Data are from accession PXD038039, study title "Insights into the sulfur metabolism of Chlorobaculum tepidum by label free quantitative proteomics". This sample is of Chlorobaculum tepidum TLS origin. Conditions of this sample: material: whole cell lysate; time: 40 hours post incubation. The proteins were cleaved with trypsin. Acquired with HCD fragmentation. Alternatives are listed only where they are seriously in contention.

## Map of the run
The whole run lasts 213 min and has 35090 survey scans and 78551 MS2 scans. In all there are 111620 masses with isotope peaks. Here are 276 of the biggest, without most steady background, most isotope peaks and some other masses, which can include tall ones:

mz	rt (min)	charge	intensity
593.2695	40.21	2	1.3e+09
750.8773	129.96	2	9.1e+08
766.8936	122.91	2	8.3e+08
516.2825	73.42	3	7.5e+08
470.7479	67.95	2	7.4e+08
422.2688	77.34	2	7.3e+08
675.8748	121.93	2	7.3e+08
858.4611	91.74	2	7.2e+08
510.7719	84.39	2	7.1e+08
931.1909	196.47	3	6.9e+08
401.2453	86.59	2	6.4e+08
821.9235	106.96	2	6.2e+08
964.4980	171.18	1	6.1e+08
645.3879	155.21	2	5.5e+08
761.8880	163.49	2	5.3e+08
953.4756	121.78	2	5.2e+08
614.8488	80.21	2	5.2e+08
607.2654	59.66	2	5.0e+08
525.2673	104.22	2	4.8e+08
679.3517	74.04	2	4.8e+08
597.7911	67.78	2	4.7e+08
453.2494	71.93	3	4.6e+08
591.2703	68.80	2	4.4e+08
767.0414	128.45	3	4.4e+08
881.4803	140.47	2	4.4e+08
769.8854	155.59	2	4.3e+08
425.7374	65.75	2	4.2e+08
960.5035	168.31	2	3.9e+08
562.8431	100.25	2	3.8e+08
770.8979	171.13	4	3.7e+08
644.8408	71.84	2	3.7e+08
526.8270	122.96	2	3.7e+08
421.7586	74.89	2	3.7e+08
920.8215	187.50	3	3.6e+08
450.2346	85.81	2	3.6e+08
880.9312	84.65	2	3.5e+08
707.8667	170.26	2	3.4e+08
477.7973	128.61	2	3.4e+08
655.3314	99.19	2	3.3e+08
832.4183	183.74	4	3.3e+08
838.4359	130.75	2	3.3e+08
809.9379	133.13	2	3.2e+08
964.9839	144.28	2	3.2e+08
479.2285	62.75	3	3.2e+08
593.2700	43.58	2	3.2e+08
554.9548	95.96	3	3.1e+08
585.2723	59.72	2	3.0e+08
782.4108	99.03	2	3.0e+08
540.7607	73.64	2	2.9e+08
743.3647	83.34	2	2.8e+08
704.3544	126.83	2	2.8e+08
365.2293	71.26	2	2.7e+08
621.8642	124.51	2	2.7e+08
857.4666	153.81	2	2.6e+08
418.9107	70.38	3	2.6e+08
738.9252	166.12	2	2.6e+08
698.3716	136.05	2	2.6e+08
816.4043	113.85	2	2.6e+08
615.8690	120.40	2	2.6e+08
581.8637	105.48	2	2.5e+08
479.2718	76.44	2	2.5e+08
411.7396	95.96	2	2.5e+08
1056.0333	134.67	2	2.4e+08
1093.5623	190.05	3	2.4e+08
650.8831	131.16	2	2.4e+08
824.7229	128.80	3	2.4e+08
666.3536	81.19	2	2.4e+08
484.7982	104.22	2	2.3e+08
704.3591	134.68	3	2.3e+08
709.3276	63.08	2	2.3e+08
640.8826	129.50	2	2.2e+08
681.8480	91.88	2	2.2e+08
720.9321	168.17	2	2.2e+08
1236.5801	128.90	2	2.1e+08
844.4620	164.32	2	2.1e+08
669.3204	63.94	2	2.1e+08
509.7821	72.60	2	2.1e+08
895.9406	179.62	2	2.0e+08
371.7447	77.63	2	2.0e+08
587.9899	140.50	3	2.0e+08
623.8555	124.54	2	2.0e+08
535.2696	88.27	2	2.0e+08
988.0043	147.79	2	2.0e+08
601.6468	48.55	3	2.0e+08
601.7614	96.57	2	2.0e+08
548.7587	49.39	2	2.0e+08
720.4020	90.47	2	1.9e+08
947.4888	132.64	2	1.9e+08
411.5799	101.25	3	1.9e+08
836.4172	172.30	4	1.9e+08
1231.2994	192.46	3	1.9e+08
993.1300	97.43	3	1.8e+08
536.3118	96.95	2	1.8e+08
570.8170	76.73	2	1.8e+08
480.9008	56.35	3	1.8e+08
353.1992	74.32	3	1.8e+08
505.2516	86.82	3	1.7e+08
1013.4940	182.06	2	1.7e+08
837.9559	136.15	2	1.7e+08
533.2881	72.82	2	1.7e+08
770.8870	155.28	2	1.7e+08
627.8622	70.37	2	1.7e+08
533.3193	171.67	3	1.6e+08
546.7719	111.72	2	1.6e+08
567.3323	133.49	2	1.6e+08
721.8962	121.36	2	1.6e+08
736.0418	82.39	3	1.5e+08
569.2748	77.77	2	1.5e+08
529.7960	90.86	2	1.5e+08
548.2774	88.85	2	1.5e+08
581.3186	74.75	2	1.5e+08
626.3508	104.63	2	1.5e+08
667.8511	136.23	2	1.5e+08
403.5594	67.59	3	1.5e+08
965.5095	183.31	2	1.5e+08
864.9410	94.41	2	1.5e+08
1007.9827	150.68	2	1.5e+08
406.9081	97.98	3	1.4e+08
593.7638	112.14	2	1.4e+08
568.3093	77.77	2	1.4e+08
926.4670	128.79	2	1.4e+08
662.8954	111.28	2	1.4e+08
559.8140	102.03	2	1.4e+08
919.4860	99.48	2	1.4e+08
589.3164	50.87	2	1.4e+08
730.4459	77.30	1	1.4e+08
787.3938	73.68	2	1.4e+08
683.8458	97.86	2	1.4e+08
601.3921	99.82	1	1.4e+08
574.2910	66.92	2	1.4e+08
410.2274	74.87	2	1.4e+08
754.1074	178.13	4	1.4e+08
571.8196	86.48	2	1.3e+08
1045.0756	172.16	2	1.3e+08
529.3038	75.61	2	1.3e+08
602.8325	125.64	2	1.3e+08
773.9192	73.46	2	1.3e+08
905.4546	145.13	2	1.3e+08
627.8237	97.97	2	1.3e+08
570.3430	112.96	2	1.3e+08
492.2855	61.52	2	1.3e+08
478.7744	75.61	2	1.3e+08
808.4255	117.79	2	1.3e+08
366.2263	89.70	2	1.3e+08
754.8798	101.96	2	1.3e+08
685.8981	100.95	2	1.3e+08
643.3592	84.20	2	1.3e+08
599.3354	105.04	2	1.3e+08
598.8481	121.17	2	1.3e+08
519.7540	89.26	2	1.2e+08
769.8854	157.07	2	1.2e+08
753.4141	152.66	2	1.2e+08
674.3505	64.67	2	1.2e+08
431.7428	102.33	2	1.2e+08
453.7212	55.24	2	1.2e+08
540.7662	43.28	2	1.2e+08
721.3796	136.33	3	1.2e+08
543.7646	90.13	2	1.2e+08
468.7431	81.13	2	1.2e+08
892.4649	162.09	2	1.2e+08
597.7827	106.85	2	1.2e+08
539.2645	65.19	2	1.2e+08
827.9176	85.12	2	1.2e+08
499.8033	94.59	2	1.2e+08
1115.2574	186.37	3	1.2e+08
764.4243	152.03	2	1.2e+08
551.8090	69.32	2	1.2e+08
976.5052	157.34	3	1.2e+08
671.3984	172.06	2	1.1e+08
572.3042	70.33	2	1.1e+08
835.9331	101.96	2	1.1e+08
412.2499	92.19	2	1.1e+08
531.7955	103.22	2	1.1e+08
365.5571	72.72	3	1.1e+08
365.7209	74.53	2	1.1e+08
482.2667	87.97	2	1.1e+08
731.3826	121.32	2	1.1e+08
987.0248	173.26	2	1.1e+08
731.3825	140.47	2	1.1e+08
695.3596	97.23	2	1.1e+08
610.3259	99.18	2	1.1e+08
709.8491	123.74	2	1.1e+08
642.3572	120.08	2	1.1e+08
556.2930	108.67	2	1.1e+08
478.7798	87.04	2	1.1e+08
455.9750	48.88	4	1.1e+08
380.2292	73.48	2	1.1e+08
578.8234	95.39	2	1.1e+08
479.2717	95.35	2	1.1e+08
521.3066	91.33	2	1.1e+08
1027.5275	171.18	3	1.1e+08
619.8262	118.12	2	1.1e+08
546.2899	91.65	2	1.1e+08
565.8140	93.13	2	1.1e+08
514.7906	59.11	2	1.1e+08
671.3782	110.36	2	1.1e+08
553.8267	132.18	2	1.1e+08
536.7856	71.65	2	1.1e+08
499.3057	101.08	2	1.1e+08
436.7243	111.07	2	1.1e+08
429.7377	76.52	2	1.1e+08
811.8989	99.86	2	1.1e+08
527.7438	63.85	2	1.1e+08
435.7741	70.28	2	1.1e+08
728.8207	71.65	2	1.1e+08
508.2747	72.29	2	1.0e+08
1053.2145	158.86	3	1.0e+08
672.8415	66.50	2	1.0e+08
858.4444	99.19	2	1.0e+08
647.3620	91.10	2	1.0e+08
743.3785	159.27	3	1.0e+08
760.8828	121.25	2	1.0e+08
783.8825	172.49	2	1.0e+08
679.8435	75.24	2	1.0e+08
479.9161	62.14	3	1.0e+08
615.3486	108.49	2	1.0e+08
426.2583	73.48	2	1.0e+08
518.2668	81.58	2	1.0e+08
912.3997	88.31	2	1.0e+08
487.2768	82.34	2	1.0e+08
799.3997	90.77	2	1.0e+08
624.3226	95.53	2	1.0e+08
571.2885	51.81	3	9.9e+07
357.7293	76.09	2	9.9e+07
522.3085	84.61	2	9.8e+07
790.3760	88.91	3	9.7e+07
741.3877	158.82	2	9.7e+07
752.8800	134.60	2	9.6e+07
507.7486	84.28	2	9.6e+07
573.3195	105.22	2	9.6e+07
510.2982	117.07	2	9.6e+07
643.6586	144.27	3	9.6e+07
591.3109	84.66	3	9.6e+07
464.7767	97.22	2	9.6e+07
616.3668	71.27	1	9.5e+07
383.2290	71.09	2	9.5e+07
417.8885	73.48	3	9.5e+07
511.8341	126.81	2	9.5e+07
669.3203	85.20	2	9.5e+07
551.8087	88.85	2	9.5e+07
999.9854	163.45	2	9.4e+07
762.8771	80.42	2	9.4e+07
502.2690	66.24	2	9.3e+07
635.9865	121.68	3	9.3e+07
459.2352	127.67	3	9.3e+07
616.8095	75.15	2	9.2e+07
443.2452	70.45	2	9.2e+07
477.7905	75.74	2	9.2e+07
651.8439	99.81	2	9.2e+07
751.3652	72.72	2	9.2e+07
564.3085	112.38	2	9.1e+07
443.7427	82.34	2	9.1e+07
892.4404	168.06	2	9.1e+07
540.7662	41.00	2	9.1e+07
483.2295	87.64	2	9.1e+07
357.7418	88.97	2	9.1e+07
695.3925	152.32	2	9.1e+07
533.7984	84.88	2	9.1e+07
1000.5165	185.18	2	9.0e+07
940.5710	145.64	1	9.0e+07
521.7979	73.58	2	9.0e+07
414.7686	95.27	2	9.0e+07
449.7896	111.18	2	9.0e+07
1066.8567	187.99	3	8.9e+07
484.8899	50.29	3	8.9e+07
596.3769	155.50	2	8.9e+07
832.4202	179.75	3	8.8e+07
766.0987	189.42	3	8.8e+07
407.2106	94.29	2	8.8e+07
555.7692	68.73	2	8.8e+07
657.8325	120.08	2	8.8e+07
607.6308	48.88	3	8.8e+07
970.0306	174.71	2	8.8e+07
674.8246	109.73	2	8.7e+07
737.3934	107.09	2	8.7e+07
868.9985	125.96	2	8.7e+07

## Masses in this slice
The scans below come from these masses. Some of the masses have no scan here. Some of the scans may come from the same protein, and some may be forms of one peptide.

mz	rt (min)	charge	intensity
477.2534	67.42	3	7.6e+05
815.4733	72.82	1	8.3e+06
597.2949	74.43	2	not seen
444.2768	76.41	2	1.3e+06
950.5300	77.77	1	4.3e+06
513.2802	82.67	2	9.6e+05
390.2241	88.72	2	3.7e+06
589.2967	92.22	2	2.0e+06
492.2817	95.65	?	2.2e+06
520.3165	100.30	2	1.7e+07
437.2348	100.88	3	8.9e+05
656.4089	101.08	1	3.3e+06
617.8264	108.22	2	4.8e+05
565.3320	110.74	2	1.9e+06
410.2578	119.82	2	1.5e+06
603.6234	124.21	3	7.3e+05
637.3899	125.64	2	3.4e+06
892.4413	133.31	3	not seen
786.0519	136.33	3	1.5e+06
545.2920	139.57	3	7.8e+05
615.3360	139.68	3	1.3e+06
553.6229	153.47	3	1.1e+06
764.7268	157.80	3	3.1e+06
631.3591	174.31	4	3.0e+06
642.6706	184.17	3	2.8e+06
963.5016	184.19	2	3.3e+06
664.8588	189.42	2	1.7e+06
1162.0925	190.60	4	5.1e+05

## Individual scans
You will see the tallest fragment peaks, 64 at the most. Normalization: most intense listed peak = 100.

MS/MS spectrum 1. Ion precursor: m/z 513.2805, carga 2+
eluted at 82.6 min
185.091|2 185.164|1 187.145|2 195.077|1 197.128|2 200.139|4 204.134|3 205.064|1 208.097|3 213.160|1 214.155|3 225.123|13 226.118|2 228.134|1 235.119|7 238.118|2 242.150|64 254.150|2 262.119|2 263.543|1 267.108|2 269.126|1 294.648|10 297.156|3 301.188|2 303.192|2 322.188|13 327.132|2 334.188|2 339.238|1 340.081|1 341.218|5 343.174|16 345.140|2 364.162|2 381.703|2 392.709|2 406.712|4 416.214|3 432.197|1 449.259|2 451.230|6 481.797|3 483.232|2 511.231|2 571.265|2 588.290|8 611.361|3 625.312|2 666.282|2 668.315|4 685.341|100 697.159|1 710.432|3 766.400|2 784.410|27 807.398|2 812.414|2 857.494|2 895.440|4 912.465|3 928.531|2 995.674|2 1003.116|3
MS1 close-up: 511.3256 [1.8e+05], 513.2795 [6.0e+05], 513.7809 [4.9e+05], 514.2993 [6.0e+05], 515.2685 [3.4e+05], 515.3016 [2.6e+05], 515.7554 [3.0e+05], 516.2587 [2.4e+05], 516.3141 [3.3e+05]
Candidate: LQVPHEFR
Match confidence: 99%
Peak assignments: 685.341 y5, 242.150 b2, 784.410 y6, 343.174 y5(2+), 322.188 y2, 225.123 b2-17, 294.648 y4(2+), 588.290 y4, 235.119 PH internal, 451.230 y3, 341.218 b3, 200.139 QV-28 internal, 668.315 y5-17, 895.440 y7-17, 912.465 y7, 214.155 a2, 392.709 y6(2+), 197.128 VP internal, 267.108 HE internal, 766.400 y6-18, 571.265 y4-17, 334.188 VPH internal, 364.162 PHE internal, 511.231 PHEF internal, 228.134 QV internal

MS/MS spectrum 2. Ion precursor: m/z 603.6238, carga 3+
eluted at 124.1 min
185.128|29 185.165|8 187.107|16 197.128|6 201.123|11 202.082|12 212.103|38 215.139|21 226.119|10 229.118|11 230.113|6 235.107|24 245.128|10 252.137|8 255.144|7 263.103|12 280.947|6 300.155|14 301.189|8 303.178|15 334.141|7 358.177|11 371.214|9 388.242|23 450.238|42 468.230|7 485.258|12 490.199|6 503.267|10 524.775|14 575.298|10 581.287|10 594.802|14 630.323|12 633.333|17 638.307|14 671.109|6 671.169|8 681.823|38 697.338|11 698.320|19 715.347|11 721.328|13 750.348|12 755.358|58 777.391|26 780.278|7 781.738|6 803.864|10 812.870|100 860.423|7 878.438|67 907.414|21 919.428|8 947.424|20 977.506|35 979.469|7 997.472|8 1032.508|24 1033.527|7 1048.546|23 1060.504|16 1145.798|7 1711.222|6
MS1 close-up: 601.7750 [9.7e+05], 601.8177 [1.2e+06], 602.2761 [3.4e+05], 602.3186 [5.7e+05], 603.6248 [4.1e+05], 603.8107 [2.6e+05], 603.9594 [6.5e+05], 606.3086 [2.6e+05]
Candidate: AIDFSNFDALPDDGRR
Match confidence: 99%
Peak assignments: 812.870 y14(2+), 755.358 y13(2+), 450.238 y8(2+), 681.823 y12(2+), 185.128 b2, 235.107 FS internal, 388.242 y3, 698.320 y6-17, 638.307 y11(2+), 300.155 b3, 263.103 DF internal, 202.082 SN internal, 485.258 y4-18, 697.338 y6-18, 229.118 ID internal, 715.347 y6, 201.123 ID-28 internal, 358.177 y6(2+), 581.287 y10(2+), 503.267 y4, 803.864 y14-18(2+), 371.214 y3-17, 997.472 y9-17, 252.137 y4(2+), 334.141 FDA internal

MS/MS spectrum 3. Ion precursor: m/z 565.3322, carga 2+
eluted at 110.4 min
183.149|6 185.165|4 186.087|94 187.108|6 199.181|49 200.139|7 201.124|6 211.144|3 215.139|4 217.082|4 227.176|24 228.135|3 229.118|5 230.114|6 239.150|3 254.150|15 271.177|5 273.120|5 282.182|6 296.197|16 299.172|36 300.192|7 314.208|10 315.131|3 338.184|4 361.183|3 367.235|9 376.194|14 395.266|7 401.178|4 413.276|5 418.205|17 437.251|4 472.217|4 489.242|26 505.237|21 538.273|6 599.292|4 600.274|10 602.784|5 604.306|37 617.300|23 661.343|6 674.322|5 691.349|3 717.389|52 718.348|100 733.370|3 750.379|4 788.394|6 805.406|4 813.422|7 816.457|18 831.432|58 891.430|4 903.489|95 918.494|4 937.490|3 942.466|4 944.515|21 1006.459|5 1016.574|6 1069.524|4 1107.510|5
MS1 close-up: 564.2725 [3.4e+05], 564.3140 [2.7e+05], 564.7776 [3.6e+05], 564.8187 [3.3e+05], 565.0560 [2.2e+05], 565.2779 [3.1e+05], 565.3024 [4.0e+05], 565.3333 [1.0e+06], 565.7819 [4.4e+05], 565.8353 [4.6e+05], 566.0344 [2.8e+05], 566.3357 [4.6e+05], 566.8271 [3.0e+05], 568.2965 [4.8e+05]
Candidate: LLSVLVEGGSR
Match confidence: 99%
Peak assignments: 903.489 y9, 717.389 y7, 199.181 a2, 604.306 y6, 227.176 b2, 505.237 y5, 816.457 y8, 296.197 b3-18, 376.194 y4, 314.208 b3, 300.192 LSV internal, 395.266 b4-18, 1016.574 y10, 282.182 LSV-18 internal, 413.276 b4

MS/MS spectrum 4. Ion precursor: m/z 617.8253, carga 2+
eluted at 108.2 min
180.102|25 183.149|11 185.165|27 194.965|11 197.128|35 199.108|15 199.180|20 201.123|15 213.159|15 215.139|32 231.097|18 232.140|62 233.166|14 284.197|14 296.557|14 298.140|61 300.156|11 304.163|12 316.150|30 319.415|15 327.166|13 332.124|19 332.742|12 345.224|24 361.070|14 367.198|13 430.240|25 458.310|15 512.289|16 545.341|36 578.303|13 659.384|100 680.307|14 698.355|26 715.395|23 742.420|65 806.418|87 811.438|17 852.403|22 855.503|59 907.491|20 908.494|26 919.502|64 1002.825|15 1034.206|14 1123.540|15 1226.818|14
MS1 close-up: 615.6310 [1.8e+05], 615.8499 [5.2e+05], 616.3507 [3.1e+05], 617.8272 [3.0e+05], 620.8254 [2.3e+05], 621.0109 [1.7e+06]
Candidate: DSIIM[+15.9949]NSIIGR
Match confidence: 99%
Peak assignments: 659.384 y6, 806.418 y7, 742.420 y7-64, 919.502 y8, 232.140 y2, 298.140 b3-18, 855.503 y8-64, 545.341 y5, 316.150 b3, 345.224 y3, 458.310 y4, 284.197 IIG internal

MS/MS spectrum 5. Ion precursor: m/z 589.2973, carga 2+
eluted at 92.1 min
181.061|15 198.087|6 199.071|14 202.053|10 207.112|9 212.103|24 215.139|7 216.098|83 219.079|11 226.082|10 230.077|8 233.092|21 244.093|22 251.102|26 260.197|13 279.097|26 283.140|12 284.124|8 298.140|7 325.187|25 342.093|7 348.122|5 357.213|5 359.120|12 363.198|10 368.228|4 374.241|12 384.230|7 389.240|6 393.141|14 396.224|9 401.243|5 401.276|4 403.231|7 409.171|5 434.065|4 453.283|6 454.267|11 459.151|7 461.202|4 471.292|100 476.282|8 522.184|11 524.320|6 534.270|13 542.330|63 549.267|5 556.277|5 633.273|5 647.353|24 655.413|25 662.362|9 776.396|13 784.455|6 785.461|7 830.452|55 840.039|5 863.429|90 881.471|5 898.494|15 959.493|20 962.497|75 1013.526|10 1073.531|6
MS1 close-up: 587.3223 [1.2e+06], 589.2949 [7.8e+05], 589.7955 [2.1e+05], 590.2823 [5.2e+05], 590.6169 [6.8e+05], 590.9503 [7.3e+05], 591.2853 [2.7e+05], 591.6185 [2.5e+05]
Candidate: SQVSEIMLDR
Match confidence: 99%
Peak assignments: 863.429 y7, 216.098 b2, 962.497 y8, 647.353 y5, 199.071 b2-17, 776.396 y6, 534.270 y4, 403.231 y3, 298.140 b3-17, 1073.531 y9-17, 198.087 b2-18

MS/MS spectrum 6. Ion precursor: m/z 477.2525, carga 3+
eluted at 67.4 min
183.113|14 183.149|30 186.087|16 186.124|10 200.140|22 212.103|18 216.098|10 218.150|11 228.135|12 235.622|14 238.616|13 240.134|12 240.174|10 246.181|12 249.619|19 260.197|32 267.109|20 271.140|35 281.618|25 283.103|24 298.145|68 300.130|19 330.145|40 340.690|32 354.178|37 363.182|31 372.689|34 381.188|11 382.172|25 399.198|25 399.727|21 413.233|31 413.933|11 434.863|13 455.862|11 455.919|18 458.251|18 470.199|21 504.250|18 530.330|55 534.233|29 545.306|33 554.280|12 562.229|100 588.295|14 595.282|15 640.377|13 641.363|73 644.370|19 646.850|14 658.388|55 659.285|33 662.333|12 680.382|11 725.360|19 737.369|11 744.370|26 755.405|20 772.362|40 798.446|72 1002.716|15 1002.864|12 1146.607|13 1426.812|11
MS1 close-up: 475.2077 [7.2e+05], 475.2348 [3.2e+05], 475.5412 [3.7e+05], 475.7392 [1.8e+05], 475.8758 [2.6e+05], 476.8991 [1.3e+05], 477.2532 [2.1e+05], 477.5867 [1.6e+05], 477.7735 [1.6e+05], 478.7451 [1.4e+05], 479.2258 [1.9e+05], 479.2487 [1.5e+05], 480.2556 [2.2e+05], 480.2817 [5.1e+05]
Candidate: M[+15.9949]EREPIQGNVLK
Match confidence: 90%
Peak assignments: 562.229 b4, 641.363 y6-17, 530.330 y5, 658.388 y6, 330.145 b5(2+), 772.362 b6, 271.140 GNV internal, 659.285 b5, 260.197 y2, 534.233 a4, 744.370 a6, 399.198 QGNV internal, 281.618 b4(2+), 300.130 QGN internal, 455.919 precursor-64(3+), 595.282 b5-64

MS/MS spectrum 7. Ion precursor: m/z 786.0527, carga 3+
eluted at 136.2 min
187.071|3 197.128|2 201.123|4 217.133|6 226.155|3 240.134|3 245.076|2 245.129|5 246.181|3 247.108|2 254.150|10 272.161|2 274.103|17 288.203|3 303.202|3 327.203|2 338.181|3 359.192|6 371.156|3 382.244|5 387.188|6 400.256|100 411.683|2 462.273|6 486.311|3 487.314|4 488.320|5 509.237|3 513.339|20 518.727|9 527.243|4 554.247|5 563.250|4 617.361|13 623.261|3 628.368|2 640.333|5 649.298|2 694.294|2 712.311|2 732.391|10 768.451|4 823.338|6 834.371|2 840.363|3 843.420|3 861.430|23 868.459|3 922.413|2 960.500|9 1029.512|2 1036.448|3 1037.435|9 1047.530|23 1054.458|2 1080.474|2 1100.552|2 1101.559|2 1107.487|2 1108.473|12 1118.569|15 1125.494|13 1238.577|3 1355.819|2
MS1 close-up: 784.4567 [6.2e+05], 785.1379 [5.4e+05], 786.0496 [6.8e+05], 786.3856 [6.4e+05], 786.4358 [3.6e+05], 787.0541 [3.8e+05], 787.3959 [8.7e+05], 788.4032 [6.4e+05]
Candidate: QYGGPHAEVDAIASVEDESLLR
Match confidence: 99%
Peak assignments: 1047.530 y9, 861.430 y7, 1118.569 y10, 1125.494 b11, 617.361 y5, 1108.473 b11-17, 732.391 y6, 254.150 IAS-18 internal, 518.727 b10-18(2+), 1037.435 b10-17, 960.500 y8, 823.338 b8-17, 387.188 ASVE internal, 488.320 y4, 554.247 b11-18(2+), 201.123 SL internal, 563.250 b11(2+), 623.261 b6-17, 1238.577 b12, 1036.448 b10-18, 843.420 y7-18, 288.203 y2, 840.363 b8, 187.071 DA internal, 1054.458 b10, 922.413 b9-17, 272.161 IAS internal, 1101.559 y10-18+i, 245.076 ED internal, 1100.552 y10-18, 1107.487 b11-18, 1029.512 y9-18, 694.294 b7-17, 411.683 b8-18(2+)

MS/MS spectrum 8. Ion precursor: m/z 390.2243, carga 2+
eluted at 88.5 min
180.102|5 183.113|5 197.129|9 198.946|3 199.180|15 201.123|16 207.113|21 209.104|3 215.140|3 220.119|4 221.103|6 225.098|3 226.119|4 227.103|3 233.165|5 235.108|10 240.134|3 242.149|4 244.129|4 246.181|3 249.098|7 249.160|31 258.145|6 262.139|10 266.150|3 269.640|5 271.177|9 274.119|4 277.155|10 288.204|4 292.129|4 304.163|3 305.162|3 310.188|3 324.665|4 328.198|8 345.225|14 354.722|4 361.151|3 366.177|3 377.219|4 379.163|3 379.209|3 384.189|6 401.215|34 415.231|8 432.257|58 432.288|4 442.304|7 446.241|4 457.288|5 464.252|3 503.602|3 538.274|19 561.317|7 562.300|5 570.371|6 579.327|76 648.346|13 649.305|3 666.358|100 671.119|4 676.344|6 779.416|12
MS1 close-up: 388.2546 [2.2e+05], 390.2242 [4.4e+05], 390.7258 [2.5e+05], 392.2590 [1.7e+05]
Candidate: LSFSGIR
Match confidence: 99%
Peak assignments: 666.358 y6, 579.327 y5, 432.257 y4, 207.113 SF-28 internal, 201.123 b2, 345.225 y3, 648.346 y6-18, 235.108 SF internal, 271.177 y2-17, 328.198 y3-17, 415.231 y4-17, 561.317 y5-18, 258.145 SGI internal, 562.300 y5-17, 183.113 b2-18, 274.119 FSG-18 internal, 288.204 y2, 292.129 FSG internal, 240.134 SGI-18 internal, 379.163 SFSG internal

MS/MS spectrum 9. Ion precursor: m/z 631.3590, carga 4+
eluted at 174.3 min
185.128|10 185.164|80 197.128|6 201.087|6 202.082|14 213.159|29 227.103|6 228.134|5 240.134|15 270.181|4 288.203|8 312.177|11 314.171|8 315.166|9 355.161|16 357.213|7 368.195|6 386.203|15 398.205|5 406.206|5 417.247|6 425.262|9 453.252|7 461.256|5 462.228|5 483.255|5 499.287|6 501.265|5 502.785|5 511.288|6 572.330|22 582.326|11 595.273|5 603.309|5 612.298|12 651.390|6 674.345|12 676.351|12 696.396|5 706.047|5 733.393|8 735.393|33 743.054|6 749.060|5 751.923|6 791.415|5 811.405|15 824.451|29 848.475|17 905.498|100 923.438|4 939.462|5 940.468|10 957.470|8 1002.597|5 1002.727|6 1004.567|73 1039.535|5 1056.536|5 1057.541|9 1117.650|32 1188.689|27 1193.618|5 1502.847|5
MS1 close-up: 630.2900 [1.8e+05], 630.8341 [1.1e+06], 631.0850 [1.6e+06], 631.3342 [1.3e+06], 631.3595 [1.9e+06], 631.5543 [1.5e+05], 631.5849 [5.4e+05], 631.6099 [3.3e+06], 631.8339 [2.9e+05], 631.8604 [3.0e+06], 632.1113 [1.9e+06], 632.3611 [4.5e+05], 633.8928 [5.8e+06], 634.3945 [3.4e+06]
Candidate: LVEKPEQPVSNLAIVGLYFLHR
Match confidence: 99%
Peak assignments: 905.498 y7, 185.164 a2, 1004.567 y8, 735.393 y5, 1117.650 y9, 824.451 b7, 213.159 b2, 1188.689 y10, 572.330 y4, 848.475 y6, 355.161 PEQ internal, 386.203 SNLA internal, 202.082 SN internal, 312.177 y2, 582.326 PVSNLA internal, 185.128 LA internal, 315.166 SNL internal, 425.262 y3, 453.252 y7(2+), 357.213 VEK internal, 511.288 PVSNL internal, 751.923 y13(2+), 227.103 PE internal, 197.128 PV internal, 651.390 y11(2+), 228.134 NL internal, 696.396 b6, 1502.847 y13, 398.205 PVSN internal, 502.785 y8(2+), 483.255 KPEQ internal, 461.256 b8(2+), 270.181 IVG internal
Likely also present: IVEGPM[+15.9949]KDAVIAELVQHAADELR/4 at m/z 630.83, with 288.203 y2, 417.247 y3, 603.309 y5, 674.345 y6, 811.405 y7, 939.462 y8, 957.470 b9, 1056.536 b10

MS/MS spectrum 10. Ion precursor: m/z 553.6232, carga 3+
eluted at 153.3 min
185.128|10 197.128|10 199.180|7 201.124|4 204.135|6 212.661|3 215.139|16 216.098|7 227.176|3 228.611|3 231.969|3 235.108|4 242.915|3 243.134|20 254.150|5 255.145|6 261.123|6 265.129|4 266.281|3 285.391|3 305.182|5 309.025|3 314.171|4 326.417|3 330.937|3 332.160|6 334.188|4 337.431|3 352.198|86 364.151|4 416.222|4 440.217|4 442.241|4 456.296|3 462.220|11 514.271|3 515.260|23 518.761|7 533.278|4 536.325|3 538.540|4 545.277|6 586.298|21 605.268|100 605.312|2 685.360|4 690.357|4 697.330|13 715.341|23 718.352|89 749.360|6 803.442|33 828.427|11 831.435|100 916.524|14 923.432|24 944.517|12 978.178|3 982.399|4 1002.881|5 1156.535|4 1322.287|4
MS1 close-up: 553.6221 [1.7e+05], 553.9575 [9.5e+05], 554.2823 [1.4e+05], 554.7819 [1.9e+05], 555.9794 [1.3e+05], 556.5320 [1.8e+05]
Candidate: RFGEDLLLEAYPVH
Match confidence: 99%
Peak assignments: 831.435 b7, 605.268 b5, 718.352 b6, 352.198 y3, 803.442 a7, 515.260 y4, 715.341 y6, 586.298 y5, 243.134 LE internal, 215.139 LE-28 internal, 916.524 a8, 697.330 y6-18, 944.517 b8, 828.427 y7, 197.128 PV internal, 199.180 LL-28 internal, 261.123 YP internal, 255.145 y2, 332.160 AYP internal, 334.188 y3-18, 364.151 EAY internal, 690.357 a6, 314.171 LEA internal, 416.222 b7(2+), 235.108 AY internal, 227.176 LL internal

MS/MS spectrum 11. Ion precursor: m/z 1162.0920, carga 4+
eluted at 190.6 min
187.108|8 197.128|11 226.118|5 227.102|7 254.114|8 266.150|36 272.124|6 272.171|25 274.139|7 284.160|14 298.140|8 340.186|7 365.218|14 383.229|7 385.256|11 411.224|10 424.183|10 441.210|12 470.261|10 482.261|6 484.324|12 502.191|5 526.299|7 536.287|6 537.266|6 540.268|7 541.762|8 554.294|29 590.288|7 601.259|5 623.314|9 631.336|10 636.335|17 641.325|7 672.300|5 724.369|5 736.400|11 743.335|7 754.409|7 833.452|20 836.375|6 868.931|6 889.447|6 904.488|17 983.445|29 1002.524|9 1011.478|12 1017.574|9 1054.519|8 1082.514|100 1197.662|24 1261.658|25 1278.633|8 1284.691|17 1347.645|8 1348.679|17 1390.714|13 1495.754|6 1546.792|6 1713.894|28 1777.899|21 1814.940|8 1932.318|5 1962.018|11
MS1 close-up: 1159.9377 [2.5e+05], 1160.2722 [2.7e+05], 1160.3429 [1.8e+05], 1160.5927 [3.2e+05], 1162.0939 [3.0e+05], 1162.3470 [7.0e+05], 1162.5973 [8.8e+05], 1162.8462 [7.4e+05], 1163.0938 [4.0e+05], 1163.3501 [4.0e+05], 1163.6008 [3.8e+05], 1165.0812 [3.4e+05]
Candidate: no peptide assigned

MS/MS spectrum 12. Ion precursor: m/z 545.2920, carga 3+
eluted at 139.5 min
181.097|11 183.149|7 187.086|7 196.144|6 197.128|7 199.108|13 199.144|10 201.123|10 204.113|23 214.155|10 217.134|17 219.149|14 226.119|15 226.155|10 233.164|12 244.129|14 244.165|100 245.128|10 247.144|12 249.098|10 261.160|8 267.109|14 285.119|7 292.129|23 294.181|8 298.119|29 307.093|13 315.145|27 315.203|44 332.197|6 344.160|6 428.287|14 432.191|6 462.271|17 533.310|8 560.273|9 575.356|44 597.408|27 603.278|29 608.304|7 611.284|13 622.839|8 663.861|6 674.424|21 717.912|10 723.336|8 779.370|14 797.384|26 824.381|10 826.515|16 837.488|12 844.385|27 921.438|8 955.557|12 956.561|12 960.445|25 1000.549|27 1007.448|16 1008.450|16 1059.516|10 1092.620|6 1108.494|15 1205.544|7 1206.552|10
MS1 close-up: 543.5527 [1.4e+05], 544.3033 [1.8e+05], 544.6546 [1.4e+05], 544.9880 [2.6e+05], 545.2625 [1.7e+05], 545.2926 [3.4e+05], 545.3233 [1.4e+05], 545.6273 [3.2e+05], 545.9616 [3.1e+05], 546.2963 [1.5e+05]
Candidate: SGFVDKYYVFIAPK
Match confidence: 99%
Peak assignments: 244.165 y2, 315.203 y3, 575.356 y5, 1000.549 y8, 797.384 b7, 960.445 b8, 292.129 b3, 674.424 y6, 428.287 y4, 779.370 b7-18, 837.488 y7, 226.155 y2-18, 1059.516 b9, 332.197 FIA internal
Likely also present: VVDLLHETQPLVLR/3 at m/z 544.65, with 199.144 b2, 597.408 y5, 826.515 y7, 955.557 y8, 1092.620 y9

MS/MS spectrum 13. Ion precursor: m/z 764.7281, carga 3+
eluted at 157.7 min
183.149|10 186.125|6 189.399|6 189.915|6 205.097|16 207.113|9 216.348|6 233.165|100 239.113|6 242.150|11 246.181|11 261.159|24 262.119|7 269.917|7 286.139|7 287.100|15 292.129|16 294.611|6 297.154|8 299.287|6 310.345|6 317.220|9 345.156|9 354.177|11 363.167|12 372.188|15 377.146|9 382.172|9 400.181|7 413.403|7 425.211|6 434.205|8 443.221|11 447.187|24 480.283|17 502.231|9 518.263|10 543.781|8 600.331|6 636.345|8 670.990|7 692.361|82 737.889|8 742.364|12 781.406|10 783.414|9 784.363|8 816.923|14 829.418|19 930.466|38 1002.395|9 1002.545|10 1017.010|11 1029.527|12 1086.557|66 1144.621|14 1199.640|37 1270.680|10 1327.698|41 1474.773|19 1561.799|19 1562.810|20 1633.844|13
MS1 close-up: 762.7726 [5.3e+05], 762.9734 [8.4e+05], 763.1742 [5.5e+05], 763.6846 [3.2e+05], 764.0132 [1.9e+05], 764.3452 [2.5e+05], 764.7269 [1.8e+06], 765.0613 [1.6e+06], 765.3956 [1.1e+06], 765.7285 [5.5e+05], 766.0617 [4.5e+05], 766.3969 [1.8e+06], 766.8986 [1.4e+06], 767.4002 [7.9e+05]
Candidate: LFGGDGLASFGALGVTHPDYAVK
Match confidence: 99%
Peak assignments: 233.165 a2, 692.361 y6, 1086.557 y10, 1327.698 y13, 930.466 y8, 1199.640 y11, 447.187 PDYA internal, 261.159 b2, 1562.810 y15+i, 1474.773 y14, 829.418 y7, 1561.799 y15, 480.283 y4, 292.129 SFG internal, 205.097 FG internal, 287.100 GGDG internal, 816.923 y16(2+), 1029.527 y9, 363.167 ASFG internal, 242.150 GLA internal, 246.181 y2, 1270.680 y12, 781.406 y15(2+), 377.146 FGGD internal, 317.220 y3, 737.889 y14(2+), 543.781 y10(2+), 286.139 DGL internal, 262.119 FGG internal, 600.331 y11(2+), 239.113 TH internal

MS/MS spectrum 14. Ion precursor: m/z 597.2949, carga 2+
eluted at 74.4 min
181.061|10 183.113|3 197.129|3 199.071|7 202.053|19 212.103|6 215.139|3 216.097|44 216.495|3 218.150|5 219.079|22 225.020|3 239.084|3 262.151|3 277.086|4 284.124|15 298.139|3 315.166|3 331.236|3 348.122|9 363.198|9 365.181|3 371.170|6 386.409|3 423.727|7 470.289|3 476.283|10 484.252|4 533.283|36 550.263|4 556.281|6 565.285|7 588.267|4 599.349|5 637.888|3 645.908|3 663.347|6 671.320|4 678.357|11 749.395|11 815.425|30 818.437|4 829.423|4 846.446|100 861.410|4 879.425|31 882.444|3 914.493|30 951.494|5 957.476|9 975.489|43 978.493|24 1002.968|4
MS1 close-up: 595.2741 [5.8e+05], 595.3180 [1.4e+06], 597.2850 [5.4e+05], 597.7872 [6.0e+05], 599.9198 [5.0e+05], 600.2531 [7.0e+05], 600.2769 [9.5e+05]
Against scan 5, the neutral mass is about 16.00 Da heavier. Recurring here: that scan's b2. Shifted by that mass: scan 5's y4 to 550.263, y5 to 663.347, y7 to 879.425, y8 to 978.493.
Candidate: SQVSEIM[+15.9949]LDR
Match confidence: 90%
Peak assignments: 216.097 b2, 879.425 y7, 815.425 y7-64, 914.493 y8-64, 978.493 y8, 199.071 b2-17, 663.347 y5, 599.349 y5-64, 861.410 y7-18, 550.263 y4, 315.166 b3, 298.139 b3-17

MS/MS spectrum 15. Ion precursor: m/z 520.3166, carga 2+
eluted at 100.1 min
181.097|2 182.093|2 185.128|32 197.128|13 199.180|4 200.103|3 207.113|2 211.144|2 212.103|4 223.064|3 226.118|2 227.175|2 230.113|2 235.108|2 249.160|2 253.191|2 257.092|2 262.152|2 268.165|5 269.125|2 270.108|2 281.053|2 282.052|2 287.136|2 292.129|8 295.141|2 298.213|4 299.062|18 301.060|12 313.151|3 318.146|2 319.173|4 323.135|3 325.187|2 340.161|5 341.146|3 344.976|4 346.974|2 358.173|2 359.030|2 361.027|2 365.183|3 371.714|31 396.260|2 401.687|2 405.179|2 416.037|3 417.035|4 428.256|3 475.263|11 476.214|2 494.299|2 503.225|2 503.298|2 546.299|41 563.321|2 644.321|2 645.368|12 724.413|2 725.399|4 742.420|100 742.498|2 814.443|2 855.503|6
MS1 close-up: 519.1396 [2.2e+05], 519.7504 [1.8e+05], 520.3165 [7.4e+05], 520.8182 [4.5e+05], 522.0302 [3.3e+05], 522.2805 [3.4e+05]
Candidate: AIIPVAGVGSR
Match confidence: 99%
Peak assignments: 742.420 y8, 546.299 y6, 185.128 b2, 371.714 y8(2+), 197.128 PV internal, 645.368 y7, 475.263 y5, 855.503 y9, 268.165 PVA internal, 298.213 b3, 319.173 y3, 199.180 II-28 internal, 725.399 y8-17, 428.256 y9(2+), 724.413 y8-18, 325.187 PVAG internal, 262.152 y2, 211.144 IP internal, 227.175 II internal

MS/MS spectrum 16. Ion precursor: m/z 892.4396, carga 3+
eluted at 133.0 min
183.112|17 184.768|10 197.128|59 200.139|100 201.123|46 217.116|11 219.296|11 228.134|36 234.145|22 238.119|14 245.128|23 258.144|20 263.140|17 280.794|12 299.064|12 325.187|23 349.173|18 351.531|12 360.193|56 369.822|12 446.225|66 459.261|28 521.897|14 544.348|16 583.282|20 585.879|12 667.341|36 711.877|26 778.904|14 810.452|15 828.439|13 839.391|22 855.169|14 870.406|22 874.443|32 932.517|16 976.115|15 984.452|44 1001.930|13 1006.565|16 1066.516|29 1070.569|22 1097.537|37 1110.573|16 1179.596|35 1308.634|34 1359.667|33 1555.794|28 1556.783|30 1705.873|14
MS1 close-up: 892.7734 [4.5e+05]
Candidate: SIVGNNAIVSAM[+15.9949]GHELNIGDYSEIR
Match confidence: 90%
Peak assignments: 201.123 b2, 667.341 y5, 1179.596 y10, 1308.634 y11, 1066.516 y9, 839.391 y7, 183.112 b2-18

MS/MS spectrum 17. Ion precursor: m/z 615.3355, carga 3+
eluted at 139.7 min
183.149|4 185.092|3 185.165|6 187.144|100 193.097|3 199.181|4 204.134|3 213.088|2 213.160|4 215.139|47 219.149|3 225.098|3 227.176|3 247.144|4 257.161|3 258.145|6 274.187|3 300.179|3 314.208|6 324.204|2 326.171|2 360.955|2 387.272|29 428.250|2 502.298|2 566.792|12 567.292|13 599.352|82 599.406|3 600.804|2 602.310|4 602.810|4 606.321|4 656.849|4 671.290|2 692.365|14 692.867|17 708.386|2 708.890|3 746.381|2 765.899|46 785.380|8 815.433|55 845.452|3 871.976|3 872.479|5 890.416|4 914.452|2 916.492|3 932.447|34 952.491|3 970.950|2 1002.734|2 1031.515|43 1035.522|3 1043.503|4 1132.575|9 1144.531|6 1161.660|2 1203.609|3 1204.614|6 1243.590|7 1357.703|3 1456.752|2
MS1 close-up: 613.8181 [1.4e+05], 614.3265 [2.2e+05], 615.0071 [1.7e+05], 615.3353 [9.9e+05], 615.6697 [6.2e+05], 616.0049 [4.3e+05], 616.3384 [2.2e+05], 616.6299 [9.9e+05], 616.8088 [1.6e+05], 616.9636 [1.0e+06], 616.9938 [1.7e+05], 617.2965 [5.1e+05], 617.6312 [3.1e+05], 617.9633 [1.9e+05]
Candidate: TLVFALREEADPDLVR
Match confidence: 99%
Peak assignments: 187.144 a2, 599.352 y5, 815.433 y14(2+), 215.139 b2, 765.899 y13(2+), 387.272 y3, 692.867 y12(2+)+i, 692.365 y12(2+), 314.208 b3, 185.165 LV-28 internal, 872.479 y15(2+)+i, 656.849 y11(2+), 1043.503 y9, 247.144 VF internal, 213.160 LV internal, 185.092 DP-28 internal, 219.149 VF-28 internal, 274.187 y2, 871.976 y15(2+), 300.179 y5(2+), 257.161 y2-17, 914.452 y8, 502.298 y4, 326.171 PDL internal, 213.088 DP internal

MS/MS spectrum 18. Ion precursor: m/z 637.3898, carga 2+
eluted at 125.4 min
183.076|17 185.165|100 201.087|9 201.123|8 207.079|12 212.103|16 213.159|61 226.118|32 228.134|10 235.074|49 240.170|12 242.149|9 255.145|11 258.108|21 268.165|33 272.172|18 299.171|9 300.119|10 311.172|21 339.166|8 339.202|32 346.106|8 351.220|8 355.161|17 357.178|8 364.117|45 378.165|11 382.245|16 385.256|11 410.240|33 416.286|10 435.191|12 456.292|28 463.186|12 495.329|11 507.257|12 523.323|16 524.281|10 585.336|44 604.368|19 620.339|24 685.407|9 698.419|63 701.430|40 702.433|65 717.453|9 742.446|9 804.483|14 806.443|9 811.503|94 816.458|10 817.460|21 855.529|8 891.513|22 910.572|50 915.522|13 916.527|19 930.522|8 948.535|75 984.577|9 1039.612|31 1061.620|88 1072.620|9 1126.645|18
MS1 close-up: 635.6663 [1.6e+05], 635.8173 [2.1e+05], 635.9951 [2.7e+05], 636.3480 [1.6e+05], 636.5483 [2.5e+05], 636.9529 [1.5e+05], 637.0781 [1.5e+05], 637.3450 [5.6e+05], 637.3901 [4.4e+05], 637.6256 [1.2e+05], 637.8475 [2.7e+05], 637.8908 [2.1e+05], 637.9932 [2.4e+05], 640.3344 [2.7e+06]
Candidate: LVLGSSISTLGVK
Match confidence: 99%
Peak assignments: 185.165 a2, 1061.620 y11, 948.535 y10, 213.159 b2, 891.513 y9, 604.368 y6, 804.483 y8, 416.286 y4, 717.453 y7, 930.522 y10-18
Likely also present: M[+15.9949]SEVLLEALPR/2 at m/z 637.35, with 235.074 b2, 272.172 y2, 364.117 b3, 385.256 y3, 456.292 y4, 463.186 b4, 585.336 y5, 698.419 y6, 811.503 y7, 910.572 y8, 1039.612 y9, 1126.645 y10

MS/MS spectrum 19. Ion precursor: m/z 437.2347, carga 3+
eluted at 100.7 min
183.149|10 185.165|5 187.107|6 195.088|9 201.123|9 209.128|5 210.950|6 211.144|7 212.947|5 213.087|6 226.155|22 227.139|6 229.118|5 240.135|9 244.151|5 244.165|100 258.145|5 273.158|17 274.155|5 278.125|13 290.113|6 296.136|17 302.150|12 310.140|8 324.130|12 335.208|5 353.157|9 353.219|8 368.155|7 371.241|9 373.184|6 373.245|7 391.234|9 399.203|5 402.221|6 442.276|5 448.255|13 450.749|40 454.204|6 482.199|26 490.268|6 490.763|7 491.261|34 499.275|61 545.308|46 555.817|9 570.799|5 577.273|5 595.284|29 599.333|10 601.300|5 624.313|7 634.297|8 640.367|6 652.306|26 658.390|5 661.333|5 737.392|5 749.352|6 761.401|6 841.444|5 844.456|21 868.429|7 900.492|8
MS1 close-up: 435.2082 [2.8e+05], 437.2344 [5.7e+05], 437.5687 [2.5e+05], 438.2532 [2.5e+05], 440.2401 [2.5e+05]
Candidate: GLSAHGEIPGFPK
Match confidence: 99%
Peak assignments: 244.165 y2, 545.308 y5, 491.261 y9(2+), 652.306 b7, 226.155 y2-18, 844.456 y8, 296.136 SAH internal, 273.158 y5(2+), 278.125 SAH-18 internal, 448.255 y4, 302.150 PGF internal, 324.130 HGE internal, 240.135 b3-18, 391.234 y3, 353.157 SAHG internal, 634.297 b7-18, 624.313 a7, 227.139 y2-17, 658.390 y6, 258.145 b3, 399.203 PGFP internal

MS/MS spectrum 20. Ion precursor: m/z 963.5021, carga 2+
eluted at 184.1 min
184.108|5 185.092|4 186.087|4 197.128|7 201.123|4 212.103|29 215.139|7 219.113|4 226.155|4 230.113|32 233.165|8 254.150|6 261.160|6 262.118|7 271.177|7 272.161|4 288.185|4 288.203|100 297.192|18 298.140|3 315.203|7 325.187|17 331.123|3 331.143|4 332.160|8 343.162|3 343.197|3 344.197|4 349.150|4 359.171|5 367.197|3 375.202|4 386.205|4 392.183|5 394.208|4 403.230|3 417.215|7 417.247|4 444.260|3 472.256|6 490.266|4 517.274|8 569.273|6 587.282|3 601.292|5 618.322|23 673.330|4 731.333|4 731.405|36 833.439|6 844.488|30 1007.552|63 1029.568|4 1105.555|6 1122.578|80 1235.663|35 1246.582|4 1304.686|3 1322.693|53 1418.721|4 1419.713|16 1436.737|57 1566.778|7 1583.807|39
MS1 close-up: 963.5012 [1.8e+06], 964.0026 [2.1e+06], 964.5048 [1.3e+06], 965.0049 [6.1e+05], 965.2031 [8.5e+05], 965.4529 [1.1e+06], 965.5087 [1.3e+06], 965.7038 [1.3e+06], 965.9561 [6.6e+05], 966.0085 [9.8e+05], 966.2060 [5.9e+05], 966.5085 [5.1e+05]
Candidate: AGTLFNSIDYIITNDIR
Match confidence: 99%
Peak assignments: 288.203 y2, 1122.578 y9, 1007.552 y8, 1436.737 y12, 1322.693 y11, 1583.807 y13, 731.405 y6, 1235.663 y10, 230.113 b3, 844.488 y7, 212.103 b3-18, 618.322 y5, 325.187 b4-18, 1419.713 y12-17, 233.165 LF-28 internal, 517.274 y4, 1566.778 y13-17, 315.203 a4, 197.128 TL-18 internal, 262.118 FN internal, 271.177 y2-17, 215.139 TL internal, 1105.555 y9-17, 261.160 LF internal, 472.256 b5-18, 254.150 GTL-18 internal, 601.292 y5-17, 392.183 IDY internal, 201.123 SI internal, 673.330 b7-18, 331.143 FNS-18 internal, 349.150 FNS internal, 490.266 b5, 1418.721 y12-18, 272.161 GTL internal, 386.205 y3-17, 375.202 LFN internal, 403.230 y3, 343.162 NDI internal, 343.197 b4, 1304.686 y11-18, 331.123 TND internal, 587.282 b6-17

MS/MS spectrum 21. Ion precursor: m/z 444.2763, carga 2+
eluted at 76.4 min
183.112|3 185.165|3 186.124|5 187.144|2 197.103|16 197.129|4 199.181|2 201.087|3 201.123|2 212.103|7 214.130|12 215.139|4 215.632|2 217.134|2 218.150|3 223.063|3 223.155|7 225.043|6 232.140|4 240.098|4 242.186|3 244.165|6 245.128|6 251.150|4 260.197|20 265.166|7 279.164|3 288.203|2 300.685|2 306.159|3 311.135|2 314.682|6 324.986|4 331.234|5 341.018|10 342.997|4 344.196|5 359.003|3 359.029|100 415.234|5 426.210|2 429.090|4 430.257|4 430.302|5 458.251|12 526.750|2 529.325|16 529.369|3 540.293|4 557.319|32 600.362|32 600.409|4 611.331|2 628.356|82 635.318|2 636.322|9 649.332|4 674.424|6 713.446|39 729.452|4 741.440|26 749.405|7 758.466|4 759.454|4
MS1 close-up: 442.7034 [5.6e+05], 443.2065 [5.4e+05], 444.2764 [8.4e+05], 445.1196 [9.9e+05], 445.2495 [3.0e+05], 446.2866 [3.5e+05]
Candidate: GRPFVALK
Match confidence: 99%
Peak assignments: 628.356 b6, 713.446 a7, 557.319 b5, 600.362 a6, 741.440 b7, 260.197 y2, 197.103 b2-17, 529.325 a5, 458.251 b4, 214.130 b2, 314.682 b6(2+), 674.424 y6, 415.234 PFVA internal, 430.302 y4, 331.234 y3, 344.196 PFV internal, 430.257 a4, 540.293 b5-17, 242.186 y2-18, 279.164 b5(2+), 611.331 b6-17

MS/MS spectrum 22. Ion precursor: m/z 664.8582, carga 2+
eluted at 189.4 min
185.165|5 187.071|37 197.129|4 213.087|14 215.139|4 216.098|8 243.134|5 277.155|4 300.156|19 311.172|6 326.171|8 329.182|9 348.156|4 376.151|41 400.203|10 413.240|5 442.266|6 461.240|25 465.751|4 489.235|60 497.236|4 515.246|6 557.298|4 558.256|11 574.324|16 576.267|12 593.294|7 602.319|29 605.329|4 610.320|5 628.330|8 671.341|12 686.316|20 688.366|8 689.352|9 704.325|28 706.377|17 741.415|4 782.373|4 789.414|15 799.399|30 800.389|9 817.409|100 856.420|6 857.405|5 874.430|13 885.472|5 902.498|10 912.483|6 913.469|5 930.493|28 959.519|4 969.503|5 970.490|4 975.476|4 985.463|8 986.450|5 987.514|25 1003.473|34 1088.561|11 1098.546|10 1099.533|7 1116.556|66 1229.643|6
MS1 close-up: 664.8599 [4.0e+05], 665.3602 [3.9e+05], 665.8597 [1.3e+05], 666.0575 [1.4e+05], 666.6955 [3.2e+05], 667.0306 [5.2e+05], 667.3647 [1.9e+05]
Candidate: unknown

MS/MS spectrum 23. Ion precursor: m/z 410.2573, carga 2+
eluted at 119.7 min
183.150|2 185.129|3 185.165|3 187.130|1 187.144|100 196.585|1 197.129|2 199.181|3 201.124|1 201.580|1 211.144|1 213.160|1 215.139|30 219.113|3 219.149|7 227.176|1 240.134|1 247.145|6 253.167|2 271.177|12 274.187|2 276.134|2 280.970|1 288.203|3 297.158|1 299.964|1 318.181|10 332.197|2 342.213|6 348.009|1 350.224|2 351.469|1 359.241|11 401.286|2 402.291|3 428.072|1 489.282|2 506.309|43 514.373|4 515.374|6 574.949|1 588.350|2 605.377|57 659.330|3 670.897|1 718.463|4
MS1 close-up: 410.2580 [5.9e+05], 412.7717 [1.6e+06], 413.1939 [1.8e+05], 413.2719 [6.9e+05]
Candidate: TLVFALR
Match confidence: 99%
Peak assignments: 187.144 a2, 605.377 y5, 506.309 y4, 215.139 b2, 271.177 y2-17, 359.241 y3, 318.181 VFA internal, 219.149 VF-28 internal, 247.145 VF internal, 342.213 y3-17, 718.463 y6, 185.165 LV-28 internal, 288.203 y2, 185.129 AL internal, 219.113 FA internal, 197.129 b2-18, 489.282 y4-17, 588.350 y5-17, 332.197 FAL internal, 213.160 LV internal

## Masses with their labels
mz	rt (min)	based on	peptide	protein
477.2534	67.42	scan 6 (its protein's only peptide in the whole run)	M[+15.9949]EREPIQGNVLK	Uncharacterized protein (Q8KCX7) (rests on one peptide)
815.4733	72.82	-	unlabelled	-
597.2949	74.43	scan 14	SQVSEIM[+15.9949]LDR	Glucose-1-phosphate thymidylyltransferase, putative (Q8KEG2)
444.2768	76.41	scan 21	GRPFVALK	ribD
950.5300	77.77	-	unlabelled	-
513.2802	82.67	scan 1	LQVPHEFR	ribD
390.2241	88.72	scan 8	LSFSGIR	ribD
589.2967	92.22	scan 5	SQVSEIMLDR	Glucose-1-phosphate thymidylyltransferase, putative (Q8KEG2)
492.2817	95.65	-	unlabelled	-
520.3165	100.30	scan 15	AIIPVAGVGSR	Glucose-1-phosphate thymidylyltransferase, putative (Q8KEG2)
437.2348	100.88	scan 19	GLSAHGEIPGFPK	Haem-binding domain-containing protein (Q8KC63)
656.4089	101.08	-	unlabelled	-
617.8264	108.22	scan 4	DSIIM[+15.9949]NSIIGR	Glucose-1-phosphate thymidylyltransferase, putative (Q8KEG2)
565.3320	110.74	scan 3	LLSVLVEGGSR	ribD
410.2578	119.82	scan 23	TLVFALR	ribD
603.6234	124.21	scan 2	AIDFSNFDALPDDGRR	Haem-binding domain-containing protein (Q8KC63)
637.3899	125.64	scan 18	LVLGSSISTLGVK	Glucose-1-phosphate thymidylyltransferase, putative (Q8KEG2)
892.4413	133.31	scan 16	SIVGNNAIVSAM[+15.9949]GHELNIGDYSEIR	Glucose-1-phosphate thymidylyltransferase, putative (Q8KEG2)
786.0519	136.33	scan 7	QYGGPHAEVDAIASVEDESLLR	ribD
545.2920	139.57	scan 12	SGFVDKYYVFIAPK	ribD
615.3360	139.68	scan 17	TLVFALREEADPDLVR	ribD
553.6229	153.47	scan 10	RFGEDLLLEAYPVH	ribD
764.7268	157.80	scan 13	LFGGDGLASFGALGVTHPDYAVK	ribD
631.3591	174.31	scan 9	LVEKPEQPVSNLAIVGLYFLHR	Glucose-1-phosphate thymidylyltransferase, putative (Q8KEG2)
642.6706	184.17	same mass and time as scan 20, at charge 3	AGTLFNSIDYIITNDIR	Glucose-1-phosphate thymidylyltransferase, putative (Q8KEG2)
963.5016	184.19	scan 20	AGTLFNSIDYIITNDIR	Glucose-1-phosphate thymidylyltransferase, putative (Q8KEG2)
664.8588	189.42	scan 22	unlabelled	-
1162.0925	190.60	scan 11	unlabelled	-

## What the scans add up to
- Scans 1, 3, 7, 8, 10, 12, 13, 17, 21 and 23: 10 peptides of Riboflavin biosynthesis protein RibD (ribD, Q8KEE2). These scans cover residues 55-76, 157-164, 235-242, 250-265, 298-308 and 316-373 of its 373 residues.
- Scans 2 and 19: 2 peptides of Haem-binding domain-containing protein (CT1563, Q8KC63). These scans cover residues 82-97 and 111-123 of its 144 residues.
- Scans 4, 5, 9, 14, 15, 16, 18 and 20: 7 peptides of Glucose-1-phosphate thymidylyltransferase, putative (CT0727, Q8KEG2). These scans cover residues 3-13, 115-127, 148-186, 277-287 and 289-323 of its 325 residues.